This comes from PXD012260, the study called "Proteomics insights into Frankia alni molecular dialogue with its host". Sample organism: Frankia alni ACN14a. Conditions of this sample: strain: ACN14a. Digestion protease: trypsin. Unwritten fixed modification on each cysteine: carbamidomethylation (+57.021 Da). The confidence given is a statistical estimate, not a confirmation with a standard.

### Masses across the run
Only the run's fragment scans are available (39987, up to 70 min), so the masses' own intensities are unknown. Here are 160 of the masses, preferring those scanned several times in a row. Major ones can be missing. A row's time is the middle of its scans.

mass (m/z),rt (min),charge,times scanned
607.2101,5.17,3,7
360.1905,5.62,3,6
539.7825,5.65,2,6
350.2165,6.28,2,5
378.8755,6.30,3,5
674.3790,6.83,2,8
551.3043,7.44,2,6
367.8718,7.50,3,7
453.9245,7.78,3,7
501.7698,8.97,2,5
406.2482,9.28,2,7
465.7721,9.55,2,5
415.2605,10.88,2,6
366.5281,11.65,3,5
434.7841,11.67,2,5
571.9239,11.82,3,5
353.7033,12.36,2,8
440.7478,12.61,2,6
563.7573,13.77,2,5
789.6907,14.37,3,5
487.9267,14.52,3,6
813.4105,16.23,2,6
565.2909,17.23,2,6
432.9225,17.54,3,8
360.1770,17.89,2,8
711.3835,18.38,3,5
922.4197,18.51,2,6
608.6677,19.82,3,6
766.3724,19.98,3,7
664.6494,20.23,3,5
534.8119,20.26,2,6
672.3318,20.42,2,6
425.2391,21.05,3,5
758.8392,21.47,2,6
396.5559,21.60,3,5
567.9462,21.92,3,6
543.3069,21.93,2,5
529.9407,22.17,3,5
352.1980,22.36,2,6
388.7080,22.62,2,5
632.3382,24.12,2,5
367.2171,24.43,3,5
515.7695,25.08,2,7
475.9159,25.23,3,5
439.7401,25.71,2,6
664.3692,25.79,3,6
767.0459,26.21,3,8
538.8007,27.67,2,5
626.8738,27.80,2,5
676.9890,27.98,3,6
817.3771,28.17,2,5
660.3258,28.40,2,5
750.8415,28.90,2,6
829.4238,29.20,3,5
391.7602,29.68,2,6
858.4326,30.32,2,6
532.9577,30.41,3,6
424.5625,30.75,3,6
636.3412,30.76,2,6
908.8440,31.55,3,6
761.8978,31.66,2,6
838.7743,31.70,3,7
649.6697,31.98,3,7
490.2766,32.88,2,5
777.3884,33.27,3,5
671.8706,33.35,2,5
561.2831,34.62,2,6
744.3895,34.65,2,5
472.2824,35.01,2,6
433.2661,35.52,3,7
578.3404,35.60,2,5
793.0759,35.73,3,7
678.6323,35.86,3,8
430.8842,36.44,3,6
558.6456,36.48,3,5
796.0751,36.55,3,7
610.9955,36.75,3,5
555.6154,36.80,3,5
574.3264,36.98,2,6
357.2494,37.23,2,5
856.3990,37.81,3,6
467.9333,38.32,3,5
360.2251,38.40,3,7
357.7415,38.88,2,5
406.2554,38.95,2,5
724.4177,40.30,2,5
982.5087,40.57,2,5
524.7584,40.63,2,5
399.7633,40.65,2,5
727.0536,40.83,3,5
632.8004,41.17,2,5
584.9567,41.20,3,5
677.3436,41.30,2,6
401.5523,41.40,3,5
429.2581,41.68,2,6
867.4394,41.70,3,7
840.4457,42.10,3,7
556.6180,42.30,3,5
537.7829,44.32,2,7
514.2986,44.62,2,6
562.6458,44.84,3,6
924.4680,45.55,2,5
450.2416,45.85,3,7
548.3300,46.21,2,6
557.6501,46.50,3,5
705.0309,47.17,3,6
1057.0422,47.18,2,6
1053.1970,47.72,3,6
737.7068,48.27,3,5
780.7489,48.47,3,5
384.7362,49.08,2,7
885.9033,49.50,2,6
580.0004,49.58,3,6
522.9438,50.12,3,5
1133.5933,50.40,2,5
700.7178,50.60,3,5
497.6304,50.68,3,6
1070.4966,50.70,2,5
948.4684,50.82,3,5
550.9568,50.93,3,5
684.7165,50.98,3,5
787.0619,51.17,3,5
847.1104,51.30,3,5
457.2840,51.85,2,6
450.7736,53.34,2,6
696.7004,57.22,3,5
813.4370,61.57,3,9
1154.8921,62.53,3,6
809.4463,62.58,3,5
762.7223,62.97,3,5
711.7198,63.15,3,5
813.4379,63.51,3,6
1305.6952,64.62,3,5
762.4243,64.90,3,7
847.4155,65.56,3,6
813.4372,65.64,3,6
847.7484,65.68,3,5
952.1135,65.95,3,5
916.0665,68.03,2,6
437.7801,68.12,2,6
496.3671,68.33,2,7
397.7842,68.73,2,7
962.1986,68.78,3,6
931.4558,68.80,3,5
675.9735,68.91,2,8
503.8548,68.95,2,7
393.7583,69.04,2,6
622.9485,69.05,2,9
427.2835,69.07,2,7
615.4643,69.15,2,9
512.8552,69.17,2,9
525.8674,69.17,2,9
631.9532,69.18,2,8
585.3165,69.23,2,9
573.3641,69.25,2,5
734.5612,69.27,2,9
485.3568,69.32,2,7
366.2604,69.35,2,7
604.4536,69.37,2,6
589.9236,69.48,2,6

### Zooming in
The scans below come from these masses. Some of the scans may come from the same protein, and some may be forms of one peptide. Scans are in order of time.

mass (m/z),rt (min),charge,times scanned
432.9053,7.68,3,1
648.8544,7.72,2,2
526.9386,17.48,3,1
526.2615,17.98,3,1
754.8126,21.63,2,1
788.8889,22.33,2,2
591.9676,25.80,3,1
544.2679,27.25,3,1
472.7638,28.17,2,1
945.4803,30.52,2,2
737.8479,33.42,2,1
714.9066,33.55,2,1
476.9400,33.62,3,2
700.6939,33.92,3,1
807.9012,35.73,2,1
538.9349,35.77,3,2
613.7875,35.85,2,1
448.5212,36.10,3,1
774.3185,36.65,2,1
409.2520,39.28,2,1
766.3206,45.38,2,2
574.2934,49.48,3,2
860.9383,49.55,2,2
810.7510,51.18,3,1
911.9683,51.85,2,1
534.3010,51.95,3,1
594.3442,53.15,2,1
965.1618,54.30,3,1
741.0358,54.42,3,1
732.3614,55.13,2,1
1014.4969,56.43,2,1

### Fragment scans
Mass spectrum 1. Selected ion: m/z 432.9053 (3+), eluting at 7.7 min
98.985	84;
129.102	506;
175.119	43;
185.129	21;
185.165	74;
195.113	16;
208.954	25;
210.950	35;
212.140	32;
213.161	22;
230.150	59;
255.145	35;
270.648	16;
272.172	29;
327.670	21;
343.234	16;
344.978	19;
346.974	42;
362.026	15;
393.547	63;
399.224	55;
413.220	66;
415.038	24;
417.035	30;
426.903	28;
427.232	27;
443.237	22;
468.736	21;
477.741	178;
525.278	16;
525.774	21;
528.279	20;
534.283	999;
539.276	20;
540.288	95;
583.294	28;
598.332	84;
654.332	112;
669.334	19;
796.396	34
Assignment: TKIEREPGNPR
Conf.: 0.99
Protein: Sensory transduction protein RegX3 (phoB, Q0RS32)
Interpreted peaks: 175.119 -> y1; 212.140 -> b2-H2O; 230.150 -> b2; 255.145 -> y2-NH3; 270.648 -> y5++; 272.172 -> y2; 343.234 -> b3; 399.224 -> y10+++; 413.220 -> y7++; 426.903 -> precursor-H2O+++; 427.232 -> precursor-NH3+++; 443.237 -> y4; 468.736 -> y8-H2O++; 477.741 -> y8++; 525.278 -> y9-H2O++; 525.774 -> y9-NH3++; 528.279 -> int IERE; 534.283 -> y9++; 540.288 -> y5; 598.332 -> y10++; 669.334 -> y6

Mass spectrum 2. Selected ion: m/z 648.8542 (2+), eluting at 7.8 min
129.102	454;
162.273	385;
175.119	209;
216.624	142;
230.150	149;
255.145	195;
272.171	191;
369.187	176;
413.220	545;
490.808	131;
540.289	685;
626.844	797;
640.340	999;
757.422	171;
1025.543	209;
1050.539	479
The same neutral mass as scan 1, in a different charge state and at about the same time. Shared peaks include that scan's b2, y1, y2, y5 and y7++.
Assignment: TKIEREPGNPR
Conf.: 0.99
Protein: Sensory transduction protein RegX3 (phoB, Q0RS32)
Interpreted peaks: 175.119 -> y1; 230.150 -> b2; 255.145 -> y2-NH3; 272.171 -> y2; 369.187 -> y3-NH3; 413.220 -> y7++; 540.289 -> y5; 640.340 -> precursor-NH3++; 757.422 -> b6; 1025.543 -> b9; 1050.539 -> y9-NH3

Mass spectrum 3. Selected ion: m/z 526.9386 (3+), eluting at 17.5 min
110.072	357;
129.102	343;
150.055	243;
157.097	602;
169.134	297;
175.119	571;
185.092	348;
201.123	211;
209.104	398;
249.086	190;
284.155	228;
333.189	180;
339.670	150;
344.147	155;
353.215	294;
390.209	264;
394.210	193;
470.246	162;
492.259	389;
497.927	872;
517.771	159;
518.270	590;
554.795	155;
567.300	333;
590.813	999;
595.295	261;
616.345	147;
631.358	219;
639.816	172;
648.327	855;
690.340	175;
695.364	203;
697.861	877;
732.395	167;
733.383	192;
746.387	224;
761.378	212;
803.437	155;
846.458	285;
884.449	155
Assignment: SPVDLRTDQPHSAR
Conf.: 0.99
Protein: Methyltransferase (FRAAL2983, Q0RLH7)
Interpreted peaks: 110.072 -> imm H; 157.097 -> a2; 175.119 -> y1; 185.092 -> b2; 284.155 -> y5++; 333.189 -> y3; 339.670 -> y6-NH3++; 470.246 -> y4; 497.927 -> y13+++; 567.300 -> y5; 590.813 -> y10++; 639.816 -> y11-NH3++; 648.327 -> y11++; 695.364 -> y6; 697.861 -> y12++; 746.387 -> y13++; 884.449 -> b8

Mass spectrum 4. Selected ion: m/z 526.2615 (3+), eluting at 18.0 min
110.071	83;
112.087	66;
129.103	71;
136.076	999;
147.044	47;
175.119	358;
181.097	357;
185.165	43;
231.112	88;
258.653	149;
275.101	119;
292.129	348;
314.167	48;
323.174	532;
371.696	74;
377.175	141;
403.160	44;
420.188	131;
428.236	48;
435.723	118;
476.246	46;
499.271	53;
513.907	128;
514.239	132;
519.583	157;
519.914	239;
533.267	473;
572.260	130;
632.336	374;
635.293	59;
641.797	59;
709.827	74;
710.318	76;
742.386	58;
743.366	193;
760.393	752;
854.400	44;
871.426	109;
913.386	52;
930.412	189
Assignment: GAQYNTGNLPQGQTK
Conf.: 0.60
Protein: 4Fe-4S ferredoxin-type domain-containing protein (FRAAL6636, Q0RBC7), if the peptide is right
Interpreted peaks: 129.103 -> y1-H2O; 136.076 -> imm Y; 403.160 -> b4-NH3; 420.188 -> b4; 760.393 -> y14++

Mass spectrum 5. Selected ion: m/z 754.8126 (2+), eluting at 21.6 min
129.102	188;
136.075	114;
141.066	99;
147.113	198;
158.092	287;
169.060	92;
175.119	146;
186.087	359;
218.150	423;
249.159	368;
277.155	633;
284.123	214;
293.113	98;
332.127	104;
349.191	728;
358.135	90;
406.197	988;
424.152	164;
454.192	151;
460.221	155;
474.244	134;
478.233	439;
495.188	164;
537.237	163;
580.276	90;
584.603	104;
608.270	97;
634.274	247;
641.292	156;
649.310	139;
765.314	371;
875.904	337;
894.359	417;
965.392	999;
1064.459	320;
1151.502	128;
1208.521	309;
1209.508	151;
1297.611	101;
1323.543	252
Assignment: NADGSVAEMCGNGAR
Conf.: 0.99
Protein: Diaminopimelate epimerase (dapF, Q0RDX7)
Interpreted peaks: 158.092 -> a2; 169.060 -> b2-NH3; 175.119 -> y1; 186.087 -> b2; 332.127 -> int AEM; 358.135 -> b4; 474.244 -> y5; 634.274 -> y6; 765.314 -> y7; 894.359 -> y8; 965.392 -> y9; 1064.459 -> y10; 1151.502 -> y11; 1208.521 -> y12; 1323.543 -> y13

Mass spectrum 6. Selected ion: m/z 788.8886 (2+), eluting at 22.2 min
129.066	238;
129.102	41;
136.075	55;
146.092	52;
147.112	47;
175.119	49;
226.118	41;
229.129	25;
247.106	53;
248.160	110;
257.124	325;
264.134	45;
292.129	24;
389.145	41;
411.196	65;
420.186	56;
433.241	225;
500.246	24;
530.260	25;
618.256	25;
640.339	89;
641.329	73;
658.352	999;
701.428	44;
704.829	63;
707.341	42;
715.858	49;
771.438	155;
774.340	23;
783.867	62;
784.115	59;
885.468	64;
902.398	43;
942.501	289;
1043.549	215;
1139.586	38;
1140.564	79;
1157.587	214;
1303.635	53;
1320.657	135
Assignment: GAQYNTGNLPQGQTK
Conf.: 0.99
Protein: 4Fe-4S ferredoxin-type domain-containing protein (FRAAL6636, Q0RBC7)
Interpreted peaks: 129.066 -> b2; 129.102 -> y1-H2O; 136.075 -> imm Y; 147.112 -> y1; 226.118 -> int PQ; 229.129 -> a3; 248.160 -> y2; 257.124 -> b3; 264.134 -> int QY-CO; 292.129 -> int QY; 411.196 -> int PQGQ; 420.186 -> b4; 433.241 -> y4; 618.256 -> b6-NH3; 640.339 -> y6-H2O; 641.329 -> y6-NH3; 658.352 -> y6; 715.858 -> y13-H2O++; 771.438 -> y7; 885.468 -> y8; 902.398 -> b9-NH3; 942.501 -> y9; 1043.549 -> y10; 1139.586 -> y11-H2O; 1140.564 -> y11-NH3; 1157.587 -> y11; 1303.635 -> y12-NH3; 1320.657 -> y12

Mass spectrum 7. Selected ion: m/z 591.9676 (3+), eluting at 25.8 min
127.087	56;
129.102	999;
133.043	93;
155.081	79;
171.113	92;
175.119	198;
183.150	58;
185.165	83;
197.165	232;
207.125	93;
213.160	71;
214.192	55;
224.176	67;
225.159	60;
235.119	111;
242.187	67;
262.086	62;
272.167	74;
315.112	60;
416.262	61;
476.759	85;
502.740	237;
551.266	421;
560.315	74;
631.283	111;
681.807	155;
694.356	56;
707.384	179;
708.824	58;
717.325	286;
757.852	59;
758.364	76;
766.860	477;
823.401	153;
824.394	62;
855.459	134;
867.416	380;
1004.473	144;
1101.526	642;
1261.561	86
Assignment: KIVATCPHCFNSLAR
Conf.: 0.99
Protein: 4Fe-4S ferredoxin-type domain-containing protein (FRAAL6636, Q0RBC7)
Interpreted peaks: 133.043 -> imm C(cam); 171.113 -> int VA; 175.119 -> y1; 185.165 -> int IV-CO; 207.125 -> int PH-CO; 213.160 -> int IV; 214.192 -> a2; 224.176 -> b2-H2O; 225.159 -> b2-NH3; 235.119 -> int PH; 242.187 -> b2; 262.086 -> int TC; 502.740 -> y8++; 551.266 -> y9++; 560.315 -> y5; 631.283 -> y10++; 681.807 -> y11++; 707.384 -> y6; 717.325 -> y12++; 757.852 -> y13-H2O++; 766.860 -> y13++; 823.401 -> y14++; 867.416 -> y7; 1004.473 -> y8; 1101.526 -> y9; 1261.561 -> y10

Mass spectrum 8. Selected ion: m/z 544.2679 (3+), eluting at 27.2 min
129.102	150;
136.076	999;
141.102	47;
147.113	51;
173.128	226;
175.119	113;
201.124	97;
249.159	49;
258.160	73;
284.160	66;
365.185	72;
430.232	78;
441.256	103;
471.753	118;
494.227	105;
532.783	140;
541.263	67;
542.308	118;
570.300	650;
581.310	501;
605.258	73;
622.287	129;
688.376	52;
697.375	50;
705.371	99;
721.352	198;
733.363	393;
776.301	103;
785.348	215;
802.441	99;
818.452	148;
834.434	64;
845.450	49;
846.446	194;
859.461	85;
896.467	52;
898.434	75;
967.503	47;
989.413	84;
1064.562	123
Assignment: RLGNEYLYQEM(ox)AK
Conf.: 0.99
Protein: 4Fe-4S ferredoxin-type domain-containing protein (FRAAL6636, Q0RBC7)
Interpreted peaks: 129.102 -> y1-H2O; 136.076 -> imm Y; 147.113 -> y1; 201.124 -> y2-NH3; 365.185 -> y3; 430.232 -> y4-CH4SO; 441.256 -> b4; 494.227 -> y4; 542.308 -> a5; 570.300 -> b5; 605.258 -> y5-NH3; 622.287 -> y5; 705.371 -> a6; 721.352 -> y6-CH4SO; 733.363 -> b6; 785.348 -> y6; 818.452 -> a7; 834.434 -> y7-CH4SO; 846.446 -> b7; 898.434 -> y7

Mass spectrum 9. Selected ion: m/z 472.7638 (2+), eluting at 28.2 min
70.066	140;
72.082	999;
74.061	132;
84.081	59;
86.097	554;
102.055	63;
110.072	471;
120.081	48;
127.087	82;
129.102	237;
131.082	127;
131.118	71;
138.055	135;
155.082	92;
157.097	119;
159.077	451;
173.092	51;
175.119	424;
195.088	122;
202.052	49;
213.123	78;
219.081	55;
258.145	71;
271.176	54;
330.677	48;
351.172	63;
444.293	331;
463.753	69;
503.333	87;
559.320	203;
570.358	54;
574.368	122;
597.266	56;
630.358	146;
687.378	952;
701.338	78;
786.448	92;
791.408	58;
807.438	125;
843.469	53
Assignment: TGVGADGVLR
Conf.: 0.99
Protein: Diaminopimelate epimerase (dapF, Q0RDX7)
Interpreted peaks: 72.082 -> imm V; 74.061 -> a1; 86.097 -> imm L/I; 129.102 -> int GV-CO; 131.082 -> a2; 157.097 -> int GV; 159.077 -> b2; 175.119 -> y1; 258.145 -> b3; 271.176 -> y2-NH3; 444.293 -> y4; 463.753 -> precursor-H2O++; 559.320 -> y5; 630.358 -> y6; 687.378 -> y7; 786.448 -> y8; 843.469 -> y9

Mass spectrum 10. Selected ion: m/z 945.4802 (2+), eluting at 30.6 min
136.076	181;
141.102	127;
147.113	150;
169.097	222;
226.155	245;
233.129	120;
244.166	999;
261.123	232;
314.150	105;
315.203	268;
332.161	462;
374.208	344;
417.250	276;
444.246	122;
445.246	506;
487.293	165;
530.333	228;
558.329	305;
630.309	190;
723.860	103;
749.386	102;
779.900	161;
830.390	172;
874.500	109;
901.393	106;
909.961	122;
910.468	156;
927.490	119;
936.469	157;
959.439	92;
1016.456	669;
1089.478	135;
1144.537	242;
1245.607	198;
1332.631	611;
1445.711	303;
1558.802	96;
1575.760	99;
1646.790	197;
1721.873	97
Assignment: APYLLSTKGEAEGEEAPK
Conf.: 0.99
Protein: 4Fe-4S ferredoxin-type domain-containing protein (FRAAL6636, Q0RBC7)
Interpreted peaks: 136.076 -> imm Y; 141.102 -> a2; 147.113 -> y1; 169.097 -> b2; 226.155 -> y2-H2O; 233.129 -> int PY-CO; 244.166 -> y2; 261.123 -> int PY; 314.150 -> b3-H2O; 315.203 -> y3; 332.161 -> b3; 374.208 -> int PYL; 417.250 -> a4; 444.246 -> y4; 445.246 -> b4; 487.293 -> int PYLL; 530.333 -> a5; 558.329 -> b5; 630.309 -> y6; 723.860 -> b14++; 779.900 -> y15++; 830.390 -> y8; 874.500 -> b8; 909.961 -> y17++; 910.468 -> y17++ iso1; 936.469 -> precursor-H2O++; 959.439 -> y9; 1016.456 -> y10; 1144.537 -> y11; 1245.607 -> y12; 1332.631 -> y13; 1445.711 -> y14; 1558.802 -> y15; 1575.760 -> b15; 1646.790 -> b16; 1721.873 -> y16

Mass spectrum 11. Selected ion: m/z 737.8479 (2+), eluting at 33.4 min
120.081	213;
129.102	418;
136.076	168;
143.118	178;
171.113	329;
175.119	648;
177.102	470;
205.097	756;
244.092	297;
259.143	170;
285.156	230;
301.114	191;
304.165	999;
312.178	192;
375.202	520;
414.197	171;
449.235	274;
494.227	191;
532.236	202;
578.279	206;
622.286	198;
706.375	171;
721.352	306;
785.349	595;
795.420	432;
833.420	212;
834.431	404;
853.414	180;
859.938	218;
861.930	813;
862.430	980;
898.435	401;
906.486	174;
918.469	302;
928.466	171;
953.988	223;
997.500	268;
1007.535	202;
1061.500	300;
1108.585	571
Against scan 8, the neutral mass is about 156.10 Da lighter. The peaks in common include scan 8's y4, y5, y6 and y7. Moved by the same mass: that scan's b4 to 285.156 (b3 here), b5 to 414.197 (b4 here).
Assignment: LGNEYLYQEM(ox)AK
Conf.: 0.99
Protein: 4Fe-4S ferredoxin-type domain-containing protein (FRAAL6636, Q0RBC7)
Interpreted peaks: 129.102 -> y1-H2O; 136.076 -> imm Y; 143.118 -> a2; 171.113 -> b2; 285.156 -> b3; 301.114 -> int GNE; 414.197 -> b4; 494.227 -> y4; 622.286 -> y5; 721.352 -> y6-CH4SO; 785.349 -> y6; 834.431 -> y7-CH4SO; 853.414 -> b7; 898.435 -> y7; 997.500 -> y8-CH4SO; 1061.500 -> y8
Looks chimeric with: GFVAIGGASDQVTTSLKEHHR, charge 3, m/z 737.38; its peaks: 175.119 -> y1; 205.097 -> b2; 304.165 -> b3; 312.178 -> y2; 375.202 -> b4; 449.235 -> y3; 578.279 -> y4; 706.375 -> y5; 906.486 -> y7; 1007.535 -> y8; 1108.585 -> y9

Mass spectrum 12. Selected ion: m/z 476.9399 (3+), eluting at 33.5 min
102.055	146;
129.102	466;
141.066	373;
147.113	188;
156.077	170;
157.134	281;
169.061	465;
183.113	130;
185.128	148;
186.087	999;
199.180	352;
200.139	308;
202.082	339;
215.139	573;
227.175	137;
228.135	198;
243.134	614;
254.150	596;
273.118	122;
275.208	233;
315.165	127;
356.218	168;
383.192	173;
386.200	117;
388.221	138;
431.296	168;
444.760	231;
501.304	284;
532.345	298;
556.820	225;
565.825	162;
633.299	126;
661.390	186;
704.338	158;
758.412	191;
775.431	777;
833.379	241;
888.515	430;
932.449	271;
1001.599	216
Assignment: ANIELLNETGVKK
Conf.: 0.99
Protein: 4Fe-4S ferredoxin-type domain-containing protein (FRAAL6636, Q0RBC7)
Interpreted peaks: 102.055 -> imm E; 129.102 -> y1-H2O; 147.113 -> y1; 169.061 -> b2-NH3; 186.087 -> b2; 199.180 -> int LL-CO; 200.139 -> int NI-CO; 215.139 -> int IE-CO; 227.175 -> int LL; 228.135 -> int NI; 243.134 -> int IE; 275.208 -> y2; 356.218 -> int IEL; 388.221 -> y7++; 431.296 -> y4; 444.760 -> y8++; 501.304 -> y9++; 532.345 -> y5; 556.820 -> y10-H2O++; 565.825 -> y10++; 661.390 -> y6; 775.431 -> y7; 888.515 -> y8; 1001.599 -> y9
Looks chimeric with: IASNIVEAYDKAH, charge 3, m/z 477.58; its peaks: 156.077 -> y1; 185.128 -> b2; 386.200 -> b4; 633.299 -> y5; 704.338 -> y6; 833.379 -> y7; 932.449 -> y8

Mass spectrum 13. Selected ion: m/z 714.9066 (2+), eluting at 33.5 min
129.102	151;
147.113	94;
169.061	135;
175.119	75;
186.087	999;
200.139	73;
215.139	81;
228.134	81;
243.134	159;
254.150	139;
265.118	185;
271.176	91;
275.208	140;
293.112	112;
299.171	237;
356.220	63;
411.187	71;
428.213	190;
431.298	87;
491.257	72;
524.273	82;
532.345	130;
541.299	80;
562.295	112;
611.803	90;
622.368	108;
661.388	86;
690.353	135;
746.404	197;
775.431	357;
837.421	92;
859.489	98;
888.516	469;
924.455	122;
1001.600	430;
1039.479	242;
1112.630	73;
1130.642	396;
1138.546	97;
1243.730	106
The same neutral mass as scan 12, in a different charge state and at about the same time. Recurring here: that scan's y1, y2, y4, y5, y6, y7, y8 and y9.
Assignment: ANIELLNETGVKK
Conf.: 0.99
Protein: 4Fe-4S ferredoxin-type domain-containing protein (FRAAL6636, Q0RBC7)
Interpreted peaks: 129.102 -> y1-H2O; 147.113 -> y1; 169.061 -> b2-NH3; 186.087 -> b2; 200.139 -> int NI-CO; 215.139 -> int IE-CO; 228.134 -> int NI; 243.134 -> int IE; 271.176 -> a3; 275.208 -> y2; 299.171 -> b3; 356.220 -> int IEL; 411.187 -> b4-NH3; 428.213 -> b4; 431.298 -> y4; 524.273 -> b5-NH3; 532.345 -> y5; 541.299 -> b5; 622.368 -> y11++; 661.388 -> y6; 775.431 -> y7; 888.516 -> y8; 1001.600 -> y9; 1112.630 -> y10-H2O; 1130.642 -> y10; 1243.730 -> y11
Looks chimeric with: EYVDSFQATSAGR, charge 2, m/z 715.83; its peaks: 175.119 -> y1; 293.112 -> b2; 491.257 -> y5; 562.295 -> y6; 690.353 -> y7; 837.421 -> y8; 924.455 -> y9; 1039.479 -> y10; 1138.546 -> y11

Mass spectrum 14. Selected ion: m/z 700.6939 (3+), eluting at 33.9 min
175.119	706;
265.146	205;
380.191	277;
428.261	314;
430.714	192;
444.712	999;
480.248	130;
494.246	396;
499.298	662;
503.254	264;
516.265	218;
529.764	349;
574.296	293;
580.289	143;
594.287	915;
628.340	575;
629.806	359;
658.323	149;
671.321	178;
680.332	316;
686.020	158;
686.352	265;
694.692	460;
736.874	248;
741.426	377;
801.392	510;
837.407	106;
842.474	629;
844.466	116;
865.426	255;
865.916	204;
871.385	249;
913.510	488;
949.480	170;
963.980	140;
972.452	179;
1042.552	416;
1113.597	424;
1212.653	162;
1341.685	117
Assignment: RRSETEEVAEATLEAGPVR
Conf.: 0.99
Protein: Sensory transduction protein RegX3 (phoB, Q0RS32)
Interpreted peaks: 175.119 -> y1; 265.146 -> b4++; 380.191 -> b6++; 428.261 -> y4; 444.712 -> b7++; 494.246 -> b8++; 499.298 -> y5; 529.764 -> b9++; 594.287 -> b10++; 628.340 -> y6; 629.806 -> b11++; 671.321 -> b12-H2O++; 680.332 -> b12++; 694.692 -> precursor-H2O+++; 736.874 -> b13++; 741.426 -> y7; 801.392 -> b14++; 842.474 -> y8; 865.426 -> b16++; 871.385 -> b7-NH3; 913.510 -> y9; 963.980 -> y18-NH3++; 1042.552 -> y10; 1113.597 -> y11; 1212.653 -> y12

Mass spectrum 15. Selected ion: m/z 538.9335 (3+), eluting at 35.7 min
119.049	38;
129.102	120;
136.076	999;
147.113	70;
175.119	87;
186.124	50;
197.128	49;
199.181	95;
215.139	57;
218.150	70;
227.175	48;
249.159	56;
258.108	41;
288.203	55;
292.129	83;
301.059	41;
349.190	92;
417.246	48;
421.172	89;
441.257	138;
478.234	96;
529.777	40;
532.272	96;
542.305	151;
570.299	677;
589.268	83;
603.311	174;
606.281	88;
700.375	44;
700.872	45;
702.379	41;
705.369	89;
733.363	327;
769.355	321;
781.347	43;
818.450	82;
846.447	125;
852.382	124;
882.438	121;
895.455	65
Relative to scan 8, the neutral mass is about 16.00 Da lighter. Recurring here: scan 8's b4, b5, b6, b7 and y1. Shifted by that mass: that scan's y3 to 349.190, y4 to 478.234, y6 to 769.355, y7 to 882.438.
Assignment: RLGNEYLYQEMAK
Conf.: 0.90
Protein: 4Fe-4S ferredoxin-type domain-containing protein (FRAAL6636, Q0RBC7)
Interpreted peaks: 129.102 -> y1-H2O; 136.076 -> imm Y; 147.113 -> y1; 218.150 -> y2; 258.108 -> int QE; 292.129 -> int YQ; 349.190 -> y3; 421.172 -> int YQE; 441.257 -> b4; 478.234 -> y4; 542.305 -> a5; 570.299 -> b5; 589.268 -> y5-NH3; 705.369 -> a6; 733.363 -> b6; 769.355 -> y6; 818.450 -> a7; 846.447 -> b7; 882.438 -> y7

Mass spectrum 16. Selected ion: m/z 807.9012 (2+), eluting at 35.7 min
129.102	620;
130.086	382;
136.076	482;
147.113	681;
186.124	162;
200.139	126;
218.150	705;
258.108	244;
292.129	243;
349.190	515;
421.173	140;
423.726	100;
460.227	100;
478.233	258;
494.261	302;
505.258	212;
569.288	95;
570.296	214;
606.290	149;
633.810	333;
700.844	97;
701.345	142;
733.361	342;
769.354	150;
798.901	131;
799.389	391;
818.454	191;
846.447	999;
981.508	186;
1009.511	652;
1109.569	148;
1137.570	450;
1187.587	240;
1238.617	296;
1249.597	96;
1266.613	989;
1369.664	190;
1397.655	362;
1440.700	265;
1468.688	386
The same neutral mass as scan 15, in a different charge state and at about the same time. Recurring here: scan 15's b5, b6, b7, y1, y2, y3, y4 and y6.
Assignment: RLGNEYLYQEMAK
Conf.: 0.99
Protein: 4Fe-4S ferredoxin-type domain-containing protein (FRAAL6636, Q0RBC7)
Interpreted peaks: 129.102 -> y1-H2O; 130.086 -> y1-NH3; 136.076 -> imm Y; 147.113 -> y1; 200.139 -> y2-H2O; 218.150 -> y2; 258.108 -> int QE; 292.129 -> int YQ; 349.190 -> y3; 421.173 -> int YQE; 423.726 -> b7++; 460.227 -> y4-H2O; 478.233 -> y4; 505.258 -> b8++; 569.288 -> b9++; 570.296 -> b5; 606.290 -> y5; 633.810 -> b10++; 733.361 -> b6; 769.354 -> y6; 798.901 -> precursor-H2O++; 799.389 -> precursor-NH3++; 818.454 -> a7; 846.447 -> b7; 1009.511 -> b8; 1109.569 -> a9; 1137.570 -> b9; 1238.617 -> a10; 1266.613 -> b10; 1369.664 -> a11; 1397.655 -> b11; 1440.700 -> a12; 1468.688 -> b12

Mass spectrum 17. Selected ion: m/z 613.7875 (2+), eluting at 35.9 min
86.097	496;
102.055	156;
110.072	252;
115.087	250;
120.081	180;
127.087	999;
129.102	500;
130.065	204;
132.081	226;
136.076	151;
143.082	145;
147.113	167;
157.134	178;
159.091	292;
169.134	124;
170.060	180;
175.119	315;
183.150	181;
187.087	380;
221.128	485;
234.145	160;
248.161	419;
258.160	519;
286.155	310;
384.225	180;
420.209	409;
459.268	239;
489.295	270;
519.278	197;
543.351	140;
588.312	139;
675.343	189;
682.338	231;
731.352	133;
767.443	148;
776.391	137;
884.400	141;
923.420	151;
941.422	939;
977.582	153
Assignment: VWGSDYVGDTK
Conf.: 0.99
Protein: Sensory transduction protein RegX3 (phoB, Q0RS32)
Interpreted peaks: 129.102 -> y1-H2O; 136.076 -> imm Y; 147.113 -> y1; 159.091 -> imm W; 248.161 -> y2; 258.160 -> a2; 286.155 -> b2; 420.209 -> y4; 519.278 -> y5; 682.338 -> y6; 884.400 -> y8; 941.422 -> y9

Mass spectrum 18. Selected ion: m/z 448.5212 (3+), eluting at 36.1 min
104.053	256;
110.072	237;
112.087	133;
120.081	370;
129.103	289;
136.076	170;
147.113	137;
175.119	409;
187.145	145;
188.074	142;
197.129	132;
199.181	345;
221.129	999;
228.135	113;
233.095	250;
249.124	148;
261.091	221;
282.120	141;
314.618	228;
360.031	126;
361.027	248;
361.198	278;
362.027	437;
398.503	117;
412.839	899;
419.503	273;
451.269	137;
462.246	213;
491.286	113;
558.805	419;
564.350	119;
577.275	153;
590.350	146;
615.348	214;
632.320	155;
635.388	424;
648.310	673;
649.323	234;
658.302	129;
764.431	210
Assignment: no peptide assigned

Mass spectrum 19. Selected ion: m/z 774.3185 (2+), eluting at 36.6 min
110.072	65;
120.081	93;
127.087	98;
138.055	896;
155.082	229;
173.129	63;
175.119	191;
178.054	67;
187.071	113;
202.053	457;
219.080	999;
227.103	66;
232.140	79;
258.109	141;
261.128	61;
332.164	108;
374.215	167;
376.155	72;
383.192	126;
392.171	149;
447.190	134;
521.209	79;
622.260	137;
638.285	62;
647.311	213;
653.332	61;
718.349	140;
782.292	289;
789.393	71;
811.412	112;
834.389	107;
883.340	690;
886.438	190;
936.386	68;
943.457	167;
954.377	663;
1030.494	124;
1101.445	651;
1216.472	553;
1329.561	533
Assignment: AM(ox)LDFATCTECGR
Conf.: 0.99
Protein: 4Fe-4S ferredoxin-type domain-containing protein (FRAAL6636, Q0RBC7)
Interpreted peaks: 120.081 -> imm F; 155.082 -> b2-CH4SO; 175.119 -> y1; 219.080 -> b2; 232.140 -> y2; 261.128 -> int M(ox)L; 332.164 -> b3; 376.155 -> int M(ox)LD; 383.192 -> b4-CH4SO; 392.171 -> y3; 447.190 -> b4; 521.209 -> y4; 622.260 -> y5; 782.292 -> y6; 883.340 -> y7; 954.377 -> y8; 1101.445 -> y9; 1216.472 -> y10; 1329.561 -> y11

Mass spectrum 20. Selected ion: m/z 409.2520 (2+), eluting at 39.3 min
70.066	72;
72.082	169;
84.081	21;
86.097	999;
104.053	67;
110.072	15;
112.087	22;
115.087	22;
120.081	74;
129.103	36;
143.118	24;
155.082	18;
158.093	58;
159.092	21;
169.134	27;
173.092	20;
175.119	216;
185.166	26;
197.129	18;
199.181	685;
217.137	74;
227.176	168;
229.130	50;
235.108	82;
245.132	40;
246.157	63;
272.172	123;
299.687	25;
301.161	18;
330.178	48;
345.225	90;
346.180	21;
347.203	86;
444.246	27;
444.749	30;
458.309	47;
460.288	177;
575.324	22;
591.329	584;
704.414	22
Assignment: IIMLTAR
Conf.: 0.98
Protein: Sensory transduction protein RegX3 (phoB, Q0RS32)
Interpreted peaks: 86.097 -> imm L/I; 104.053 -> imm M; 112.087 -> imm R-NH3; 155.082 -> int TA-H2O; 158.093 -> y1-NH3; 173.092 -> int TA; 175.119 -> y1; 199.181 -> a2; 217.137 -> int IM-CO; 227.176 -> b2; 229.130 -> y2-NH3; 245.132 -> int IM; 246.157 -> y2; 330.178 -> y3-NH3; 346.180 -> int MLT; 347.203 -> y3; 460.288 -> y4; 591.329 -> y5; 704.414 -> y6

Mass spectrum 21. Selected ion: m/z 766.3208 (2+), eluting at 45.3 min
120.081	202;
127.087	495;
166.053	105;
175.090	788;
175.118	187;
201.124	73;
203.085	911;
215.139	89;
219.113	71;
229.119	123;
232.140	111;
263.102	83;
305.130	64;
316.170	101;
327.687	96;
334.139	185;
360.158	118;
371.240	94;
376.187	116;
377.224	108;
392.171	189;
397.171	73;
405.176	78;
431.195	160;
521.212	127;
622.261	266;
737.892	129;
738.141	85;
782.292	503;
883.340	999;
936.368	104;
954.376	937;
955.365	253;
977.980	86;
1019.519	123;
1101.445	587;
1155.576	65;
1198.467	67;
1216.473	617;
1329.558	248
Relative to scan 19, this peptide measures about 16.00 Da lighter. Recurring here: that scan's y4, y5, y6, y7, y8, y9, y10 and y11. Shifted by that mass: scan 19's b2 to 203.085, b3 to 316.170, b4 to 431.195.
Assignment: AMLDFATCTECGR
Conf.: 0.99
Protein: 4Fe-4S ferredoxin-type domain-containing protein (FRAAL6636, Q0RBC7)
Interpreted peaks: 120.081 -> imm F; 175.090 -> a2; 175.118 -> y1; 201.124 -> int LD-CO; 203.085 -> b2; 219.113 -> int FA; 229.119 -> int LD; 232.140 -> y2; 263.102 -> int DF; 316.170 -> b3; 334.139 -> int DFA; 360.158 -> int MLD; 376.187 -> int LDF; 392.171 -> y3; 431.195 -> b4; 521.212 -> y4; 622.261 -> y5; 782.292 -> y6; 883.340 -> y7; 936.368 -> y8-H2O; 954.376 -> y8; 1101.445 -> y9; 1198.467 -> y10-H2O; 1216.473 -> y10; 1329.558 -> y11

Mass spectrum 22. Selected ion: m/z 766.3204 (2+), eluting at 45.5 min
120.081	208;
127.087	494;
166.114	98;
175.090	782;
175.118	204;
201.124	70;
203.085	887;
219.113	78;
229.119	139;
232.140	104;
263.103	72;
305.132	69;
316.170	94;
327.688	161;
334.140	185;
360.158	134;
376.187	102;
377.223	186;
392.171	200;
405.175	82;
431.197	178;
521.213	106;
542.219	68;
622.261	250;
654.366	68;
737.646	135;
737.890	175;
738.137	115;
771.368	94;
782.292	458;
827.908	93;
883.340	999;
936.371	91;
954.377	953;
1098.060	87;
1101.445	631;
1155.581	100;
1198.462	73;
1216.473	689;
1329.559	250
Same precursor as scan 21 and at about the same time. The peaks in common include scan 21's y4, y5, y6, y7, y8, y9, y10 and y11.
Assignment: AMLDFATCTECGR
Conf.: 0.99
Protein: 4Fe-4S ferredoxin-type domain-containing protein (FRAAL6636, Q0RBC7)
Interpreted peaks: 120.081 -> imm F; 175.090 -> a2; 175.118 -> y1; 201.124 -> int LD-CO; 203.085 -> b2; 219.113 -> int FA; 229.119 -> int LD; 232.140 -> y2; 263.103 -> int DF; 316.170 -> b3; 334.140 -> int DFA; 360.158 -> int MLD; 376.187 -> int LDF; 392.171 -> y3; 431.197 -> b4; 521.213 -> y4; 542.219 -> y9-H2O++; 622.261 -> y5; 782.292 -> y6; 883.340 -> y7; 936.371 -> y8-H2O; 954.377 -> y8; 1101.445 -> y9; 1198.462 -> y10-H2O; 1216.473 -> y10; 1329.559 -> y11

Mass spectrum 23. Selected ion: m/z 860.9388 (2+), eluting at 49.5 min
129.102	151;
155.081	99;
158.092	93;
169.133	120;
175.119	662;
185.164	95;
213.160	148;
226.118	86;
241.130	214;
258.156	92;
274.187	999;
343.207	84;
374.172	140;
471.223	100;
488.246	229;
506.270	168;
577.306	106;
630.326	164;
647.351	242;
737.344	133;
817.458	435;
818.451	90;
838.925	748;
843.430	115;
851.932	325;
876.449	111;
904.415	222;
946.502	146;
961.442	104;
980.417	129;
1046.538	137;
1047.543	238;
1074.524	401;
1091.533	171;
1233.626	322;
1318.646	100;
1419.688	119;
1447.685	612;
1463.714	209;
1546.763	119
Assignment: TRTEWTEGLPFEVR
Conf.: 0.99
Protein: 4Fe-4S ferredoxin-type domain-containing protein (FRAAL6636, Q0RBC7)
Interpreted peaks: 158.092 -> y1-NH3; 175.119 -> y1; 241.130 -> b2-NH3; 258.156 -> b2; 274.187 -> y2; 374.172 -> int PFE; 471.223 -> b4-NH3; 488.246 -> b4; 630.326 -> y5-NH3; 647.351 -> y5; 817.458 -> y7; 851.932 -> precursor-H2O++; 904.415 -> b7; 946.502 -> y8; 961.442 -> b8; 1047.543 -> y9; 1074.524 -> b9; 1233.626 -> y10; 1318.646 -> b11; 1419.688 -> a12; 1447.685 -> b12; 1463.714 -> y12; 1546.763 -> b13

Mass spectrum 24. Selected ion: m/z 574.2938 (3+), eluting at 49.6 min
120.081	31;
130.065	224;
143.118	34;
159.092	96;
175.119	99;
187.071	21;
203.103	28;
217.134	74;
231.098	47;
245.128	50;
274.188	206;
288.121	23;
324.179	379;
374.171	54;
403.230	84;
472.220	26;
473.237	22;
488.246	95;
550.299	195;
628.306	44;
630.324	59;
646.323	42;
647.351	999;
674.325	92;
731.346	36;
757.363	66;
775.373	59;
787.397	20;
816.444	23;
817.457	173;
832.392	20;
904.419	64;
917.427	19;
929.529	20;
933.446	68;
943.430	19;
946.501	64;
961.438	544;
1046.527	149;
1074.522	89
Same neutral mass as scan 23, at another charge and at about the same time. The peaks in common include that scan's b7, b8, b9, y1, y2, y5, y7 and y8.
Assignment: TRTEWTEGLPFEVR
Conf.: 0.99
Protein: 4Fe-4S ferredoxin-type domain-containing protein (FRAAL6636, Q0RBC7)
Interpreted peaks: 120.081 -> imm F; 159.092 -> imm W; 175.119 -> y1; 187.071 -> int EG; 203.103 -> int TE-CO; 217.134 -> int PF-CO; 231.098 -> int TE; 245.128 -> int PF; 274.188 -> y2; 288.121 -> int TEG; 324.179 -> y5++; 374.171 -> int PFE; 403.230 -> y3; 472.220 -> b8-H2O++; 473.237 -> int PFEV; 488.246 -> b4; 550.299 -> y4; 630.324 -> y5-NH3; 647.351 -> y5; 674.325 -> b5; 757.363 -> b6-H2O; 775.373 -> b6; 817.457 -> y7; 904.419 -> b7; 933.446 -> a8; 943.430 -> b8-H2O; 946.501 -> y8; 961.438 -> b8; 1046.527 -> a9; 1074.522 -> b9

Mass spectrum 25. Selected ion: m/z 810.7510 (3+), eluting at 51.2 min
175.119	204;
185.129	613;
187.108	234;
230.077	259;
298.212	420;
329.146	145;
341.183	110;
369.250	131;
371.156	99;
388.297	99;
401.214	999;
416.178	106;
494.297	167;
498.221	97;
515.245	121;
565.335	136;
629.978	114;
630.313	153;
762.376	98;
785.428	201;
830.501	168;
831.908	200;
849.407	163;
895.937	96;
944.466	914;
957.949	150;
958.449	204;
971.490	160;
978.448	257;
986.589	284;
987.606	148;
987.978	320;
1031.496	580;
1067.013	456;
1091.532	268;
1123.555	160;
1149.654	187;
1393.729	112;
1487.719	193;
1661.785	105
Assignment: ALLASSPQGATAYLDADLRDPER
Conf.: 0.99
Protein: Methyltransferase (FRAAL2983, Q0RLH7)
Interpreted peaks: 175.119 -> y1; 185.129 -> b2; 298.212 -> b3; 369.250 -> b4; 401.214 -> y3; 785.428 -> y6; 831.908 -> y15++; 895.937 -> y16++; 944.466 -> y17++; 971.490 -> y8; 987.978 -> y18++; 1031.496 -> y19++; 1067.013 -> y20++; 1123.555 -> y21++

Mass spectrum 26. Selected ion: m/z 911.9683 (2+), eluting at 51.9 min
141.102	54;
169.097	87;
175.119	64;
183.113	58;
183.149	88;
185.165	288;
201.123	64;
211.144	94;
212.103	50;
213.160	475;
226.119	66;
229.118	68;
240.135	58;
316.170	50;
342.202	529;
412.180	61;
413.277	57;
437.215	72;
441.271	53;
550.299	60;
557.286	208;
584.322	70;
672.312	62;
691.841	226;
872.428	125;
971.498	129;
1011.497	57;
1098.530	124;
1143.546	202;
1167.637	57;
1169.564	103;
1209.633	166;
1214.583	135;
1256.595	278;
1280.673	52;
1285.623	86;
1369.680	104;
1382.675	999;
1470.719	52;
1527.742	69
Assignment: LVEVPAAGDVTVDMGPPR
Conf.: 0.99
Protein: Diaminopimelate epimerase (dapF, Q0RDX7)
Interpreted peaks: 141.102 -> int PA-CO; 169.097 -> int PA; 175.119 -> y1; 183.113 -> int VT-H2O; 185.165 -> a2; 201.123 -> int VT; 213.160 -> b2; 229.118 -> int VE; 240.135 -> int PAA; 342.202 -> b3; 412.180 -> int PAAGD; 413.277 -> a4; 441.271 -> b4; 557.286 -> y5; 672.312 -> y6; 691.841 -> y14++; 872.428 -> y8; 971.498 -> y9; 1143.546 -> y11; 1214.583 -> y12; 1285.623 -> y13; 1382.675 -> y14

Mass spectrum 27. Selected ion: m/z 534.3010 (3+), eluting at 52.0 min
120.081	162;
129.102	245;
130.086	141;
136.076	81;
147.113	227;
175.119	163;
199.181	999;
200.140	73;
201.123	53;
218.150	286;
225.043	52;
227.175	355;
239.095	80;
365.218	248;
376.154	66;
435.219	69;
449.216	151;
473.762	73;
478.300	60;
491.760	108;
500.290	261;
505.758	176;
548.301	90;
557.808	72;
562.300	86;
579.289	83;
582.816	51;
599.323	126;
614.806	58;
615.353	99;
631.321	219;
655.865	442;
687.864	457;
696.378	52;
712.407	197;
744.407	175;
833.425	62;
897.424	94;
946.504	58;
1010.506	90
Assignment: LLIM(ox)DLRDHLFAK
Conf.: 0.99
Protein: 4Fe-4S ferredoxin-type domain-containing protein (FRAAL6636, Q0RBC7)
Interpreted peaks: 120.081 -> imm F; 129.102 -> y1-H2O; 130.086 -> y1-NH3; 147.113 -> y1; 199.181 -> a2; 200.140 -> y2-H2O; 201.123 -> y2-NH3; 218.150 -> y2; 227.175 -> b2; 365.218 -> y3; 376.154 -> int IM(ox)D; 478.300 -> y4; 500.290 -> y8++; 557.808 -> y9++; 562.300 -> b9++; 599.323 -> y10-CH4SO++; 631.321 -> y10++; 655.865 -> y11-CH4SO++; 687.864 -> y11++; 712.407 -> y12-CH4SO++; 744.407 -> y12++

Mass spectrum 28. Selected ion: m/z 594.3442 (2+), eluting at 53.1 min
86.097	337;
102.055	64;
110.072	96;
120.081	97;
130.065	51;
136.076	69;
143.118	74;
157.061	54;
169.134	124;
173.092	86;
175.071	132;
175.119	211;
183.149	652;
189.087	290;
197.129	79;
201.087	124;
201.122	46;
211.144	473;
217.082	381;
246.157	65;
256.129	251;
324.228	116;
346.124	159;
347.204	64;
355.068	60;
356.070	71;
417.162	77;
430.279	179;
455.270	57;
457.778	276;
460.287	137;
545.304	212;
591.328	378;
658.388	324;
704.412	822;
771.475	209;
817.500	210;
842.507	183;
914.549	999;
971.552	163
Compared with scan 20, the neutral mass is about 370.18 Da heavier. Shared peaks include scan 20's y1, y2, y3, y4, y5 and y6.
Assignment: SSVPIIMLTAR
Conf.: 0.99
Protein: Sensory transduction protein RegX3 (phoB, Q0RS32)
Interpreted peaks: 86.097 -> imm L/I; 157.061 -> b2-H2O; 169.134 -> int VP-CO; 173.092 -> int TA; 175.071 -> b2; 175.119 -> y1; 183.149 -> int PI-CO; 197.129 -> int VP; 211.144 -> int PI; 246.157 -> y2; 256.129 -> b3-H2O; 324.228 -> int PII; 347.204 -> y3; 455.270 -> int PIIM; 457.778 -> y8++; 460.287 -> y4; 591.328 -> y5; 704.412 -> y6; 817.500 -> y7; 914.549 -> y8

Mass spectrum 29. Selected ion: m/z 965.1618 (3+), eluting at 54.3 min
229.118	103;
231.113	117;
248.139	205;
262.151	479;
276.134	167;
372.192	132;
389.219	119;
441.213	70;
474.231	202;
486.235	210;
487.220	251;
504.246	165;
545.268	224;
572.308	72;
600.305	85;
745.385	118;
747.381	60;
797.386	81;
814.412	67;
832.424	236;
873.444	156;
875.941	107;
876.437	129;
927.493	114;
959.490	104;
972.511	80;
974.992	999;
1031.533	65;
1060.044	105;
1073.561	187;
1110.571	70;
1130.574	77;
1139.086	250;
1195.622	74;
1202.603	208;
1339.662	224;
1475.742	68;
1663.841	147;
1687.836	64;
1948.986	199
Assignment: QFLDIGTGIPTSPNLHETVQSIAPDSR
Conf.: 0.99
Protein: Methyltransferase (FRAAL2983, Q0RLH7)
Interpreted peaks: 229.118 -> int LD; 248.139 -> a2; 262.151 -> y2; 276.134 -> b2; 372.192 -> b3-NH3; 389.219 -> b3; 474.231 -> y4; 486.235 -> b4-H2O; 487.220 -> b4-NH3; 504.246 -> b4; 545.268 -> y5; 600.305 -> b5-NH3; 745.385 -> y7; 814.412 -> b8-H2O; 832.424 -> b8; 873.444 -> y8; 875.941 -> y16++; 876.437 -> y16++ iso1; 927.493 -> b9-H2O; 959.490 -> precursor-NH3+++; 972.511 -> y9; 974.992 -> y18++; 1031.533 -> y19++; 1060.044 -> y20++; 1073.561 -> y10; 1110.571 -> y21++; 1130.574 -> y22-NH3++; 1139.086 -> y22++; 1195.622 -> y23++; 1202.603 -> y11; 1339.662 -> y12; 1663.841 -> y15; 1948.986 -> y18

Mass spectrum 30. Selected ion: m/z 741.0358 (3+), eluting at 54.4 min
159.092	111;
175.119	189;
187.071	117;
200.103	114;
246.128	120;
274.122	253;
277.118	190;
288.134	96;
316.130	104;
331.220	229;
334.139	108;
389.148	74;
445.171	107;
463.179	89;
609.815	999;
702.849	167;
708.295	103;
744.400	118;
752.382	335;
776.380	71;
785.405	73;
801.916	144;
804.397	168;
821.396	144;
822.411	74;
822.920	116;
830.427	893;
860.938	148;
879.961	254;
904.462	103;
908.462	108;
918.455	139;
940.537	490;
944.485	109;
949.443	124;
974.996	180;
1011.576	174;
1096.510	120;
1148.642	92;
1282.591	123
Assignment: EGFEVGVVADGPSALAEFDRR
Conf.: 0.99
Protein: Sensory transduction protein RegX3 (phoB, Q0RS32)
Interpreted peaks: 175.119 -> y1; 187.071 -> b2; 277.118 -> int FE; 316.130 -> b3-H2O; 331.220 -> y2; 334.139 -> b3; 445.171 -> b4-H2O; 463.179 -> b4; 609.815 -> y11++; 702.849 -> y13++; 752.382 -> y14++; 801.916 -> y15++; 830.427 -> y16++; 879.961 -> y17++; 944.485 -> y18++

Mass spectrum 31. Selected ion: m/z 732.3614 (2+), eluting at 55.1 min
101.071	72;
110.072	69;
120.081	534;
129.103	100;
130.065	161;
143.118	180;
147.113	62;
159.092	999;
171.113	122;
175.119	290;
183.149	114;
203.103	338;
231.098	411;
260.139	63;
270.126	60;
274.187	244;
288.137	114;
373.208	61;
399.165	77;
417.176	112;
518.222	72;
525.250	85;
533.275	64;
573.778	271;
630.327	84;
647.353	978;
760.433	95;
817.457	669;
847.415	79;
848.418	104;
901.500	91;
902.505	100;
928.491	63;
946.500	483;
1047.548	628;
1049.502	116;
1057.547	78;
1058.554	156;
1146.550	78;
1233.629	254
Relative to scan 24, the neutral mass is about 257.15 Da lighter. Shared peaks include that scan's y1, y2, y5, y7 and y8. Shifted by that mass: scan 24's b4 to 231.098 (b2 here), b5 to 417.176 (b3 here), b6 to 518.222 (b4 here).
Assignment: TEWTEGLPFEVR
Conf.: 0.99
Protein: 4Fe-4S ferredoxin-type domain-containing protein (FRAAL6636, Q0RBC7)
Interpreted peaks: 120.081 -> imm F; 143.118 -> int GL-CO; 159.092 -> imm W; 171.113 -> int GL; 175.119 -> y1; 203.103 -> a2; 231.098 -> b2; 274.187 -> y2; 399.165 -> b3-H2O; 417.176 -> b3; 518.222 -> b4; 533.275 -> y4-NH3; 630.327 -> y5-NH3; 647.353 -> y5; 760.433 -> y6; 817.457 -> y7; 928.491 -> y8-H2O; 946.500 -> y8; 1047.548 -> y9; 1233.629 -> y10

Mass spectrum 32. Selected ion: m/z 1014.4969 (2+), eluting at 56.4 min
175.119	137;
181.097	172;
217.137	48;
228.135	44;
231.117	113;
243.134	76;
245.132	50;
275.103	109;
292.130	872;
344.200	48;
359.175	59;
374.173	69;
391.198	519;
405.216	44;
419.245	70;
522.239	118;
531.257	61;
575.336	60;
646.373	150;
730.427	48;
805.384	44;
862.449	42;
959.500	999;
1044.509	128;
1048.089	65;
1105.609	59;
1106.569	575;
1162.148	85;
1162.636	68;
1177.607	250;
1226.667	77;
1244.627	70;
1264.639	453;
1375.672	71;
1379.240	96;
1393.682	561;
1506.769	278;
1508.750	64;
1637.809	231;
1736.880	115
Assignment: YQVMIESAFPSEAGVMLR
Conf.: 0.99
Protein: 4Fe-4S ferredoxin-type domain-containing protein (FRAAL6636, Q0RBC7)
Interpreted peaks: 175.119 -> y1; 217.137 -> int MI-CO; 228.135 -> int QV; 231.117 -> int VM; 243.134 -> int IE; 245.132 -> int MI; 275.103 -> b2-NH3; 292.130 -> b2; 344.200 -> int VMI; 359.175 -> int QVM; 374.173 -> b3-NH3; 391.198 -> b3; 419.245 -> y3; 522.239 -> b4; 575.336 -> y5; 646.373 -> y6; 862.449 -> y8; 959.500 -> y9; 1106.569 -> y10; 1177.607 -> y11; 1264.639 -> y12; 1375.672 -> y13-H2O; 1393.682 -> y13; 1506.769 -> y14; 1637.809 -> y15; 1736.880 -> y16

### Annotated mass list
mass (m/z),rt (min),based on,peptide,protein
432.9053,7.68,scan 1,TKIEREPGNPR,phoB
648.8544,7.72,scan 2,TKIEREPGNPR,phoB
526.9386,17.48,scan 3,SPVDLRTDQPHSAR,Methyltransferase (Q0RLH7)
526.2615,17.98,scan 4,GAQYNTGNLPQGQTK (uncertain),"4Fe-4S ferredoxin-type domain-containing protein (Q0RBC7), if the peptide is right"
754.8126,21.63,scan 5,NADGSVAEMCGNGAR,dapF
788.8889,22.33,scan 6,GAQYNTGNLPQGQTK,4Fe-4S ferredoxin-type domain-containing protein (Q0RBC7)
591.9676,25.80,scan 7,KIVATCPHCFNSLAR,4Fe-4S ferredoxin-type domain-containing protein (Q0RBC7)
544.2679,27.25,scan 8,RLGNEYLYQEM(ox)AK,4Fe-4S ferredoxin-type domain-containing protein (Q0RBC7)
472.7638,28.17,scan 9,TGVGADGVLR,dapF
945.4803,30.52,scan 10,APYLLSTKGEAEGEEAPK,4Fe-4S ferredoxin-type domain-containing protein (Q0RBC7)
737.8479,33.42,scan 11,LGNEYLYQEM(ox)AK,4Fe-4S ferredoxin-type domain-containing protein (Q0RBC7)
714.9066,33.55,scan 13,ANIELLNETGVKK,4Fe-4S ferredoxin-type domain-containing protein (Q0RBC7)
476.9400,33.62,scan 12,ANIELLNETGVKK,4Fe-4S ferredoxin-type domain-containing protein (Q0RBC7)
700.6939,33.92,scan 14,RRSETEEVAEATLEAGPVR,phoB
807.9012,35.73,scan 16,RLGNEYLYQEMAK,4Fe-4S ferredoxin-type domain-containing protein (Q0RBC7)
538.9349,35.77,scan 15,RLGNEYLYQEMAK,4Fe-4S ferredoxin-type domain-containing protein (Q0RBC7)
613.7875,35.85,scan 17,VWGSDYVGDTK,phoB
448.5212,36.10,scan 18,not assigned,-
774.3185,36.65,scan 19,AM(ox)LDFATCTECGR,4Fe-4S ferredoxin-type domain-containing protein (Q0RBC7)
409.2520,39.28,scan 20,IIMLTAR,phoB
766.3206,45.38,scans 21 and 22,AMLDFATCTECGR,4Fe-4S ferredoxin-type domain-containing protein (Q0RBC7)
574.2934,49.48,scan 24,TRTEWTEGLPFEVR,4Fe-4S ferredoxin-type domain-containing protein (Q0RBC7)
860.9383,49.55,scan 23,TRTEWTEGLPFEVR,4Fe-4S ferredoxin-type domain-containing protein (Q0RBC7)
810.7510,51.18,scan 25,ALLASSPQGATAYLDADLRDPER,Methyltransferase (Q0RLH7)
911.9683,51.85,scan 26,LVEVPAAGDVTVDMGPPR,dapF
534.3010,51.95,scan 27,LLIM(ox)DLRDHLFAK,4Fe-4S ferredoxin-type domain-containing protein (Q0RBC7)
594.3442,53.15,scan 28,SSVPIIMLTAR,phoB
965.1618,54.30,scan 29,QFLDIGTGIPTSPNLHETVQSIAPDSR,Methyltransferase (Q0RLH7)
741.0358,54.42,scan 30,EGFEVGVVADGPSALAEFDRR,phoB
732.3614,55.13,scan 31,TEWTEGLPFEVR,4Fe-4S ferredoxin-type domain-containing protein (Q0RBC7)
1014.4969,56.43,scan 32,YQVMIESAFPSEAGVMLR,4Fe-4S ferredoxin-type domain-containing protein (Q0RBC7)

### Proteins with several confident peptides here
- Scans 1, 2, 14, 17, 20, 28 and 30: 6 peptides of Sensory transduction protein RegX3 (phoB, Q0RS32). These scans cover residues 24-44, 71-81, 118-136, 181-191 and 202-212 of its 226 residues.
- Scans 3, 25 and 29: 3 peptides of Methyltransferase (FRAAL2983, Q0RLH7). These scans cover residues 23-36, 91-117 and 133-155 of its 286 residues.
- Scans 5, 9 and 26: 3 peptides of Diaminopimelate epimerase (dapF, Q0RDX7). These scans cover residues 44-53, 78-92 and 119-136 of its 368 residues.
- Scans 6, 7, 8, 10, 11, 12, 13, 15, 16, 19, 21, 22, 23, 24, 27, 31 and 32: 11 peptides of 4Fe-4S ferredoxin-type domain-containing protein (FRAAL6636, Q0RBC7). These scans cover residues 168-182, 280-292, 310-340, 419-436, 451-464 and 526-565 of its 733 residues. Scan 4 may belong here too.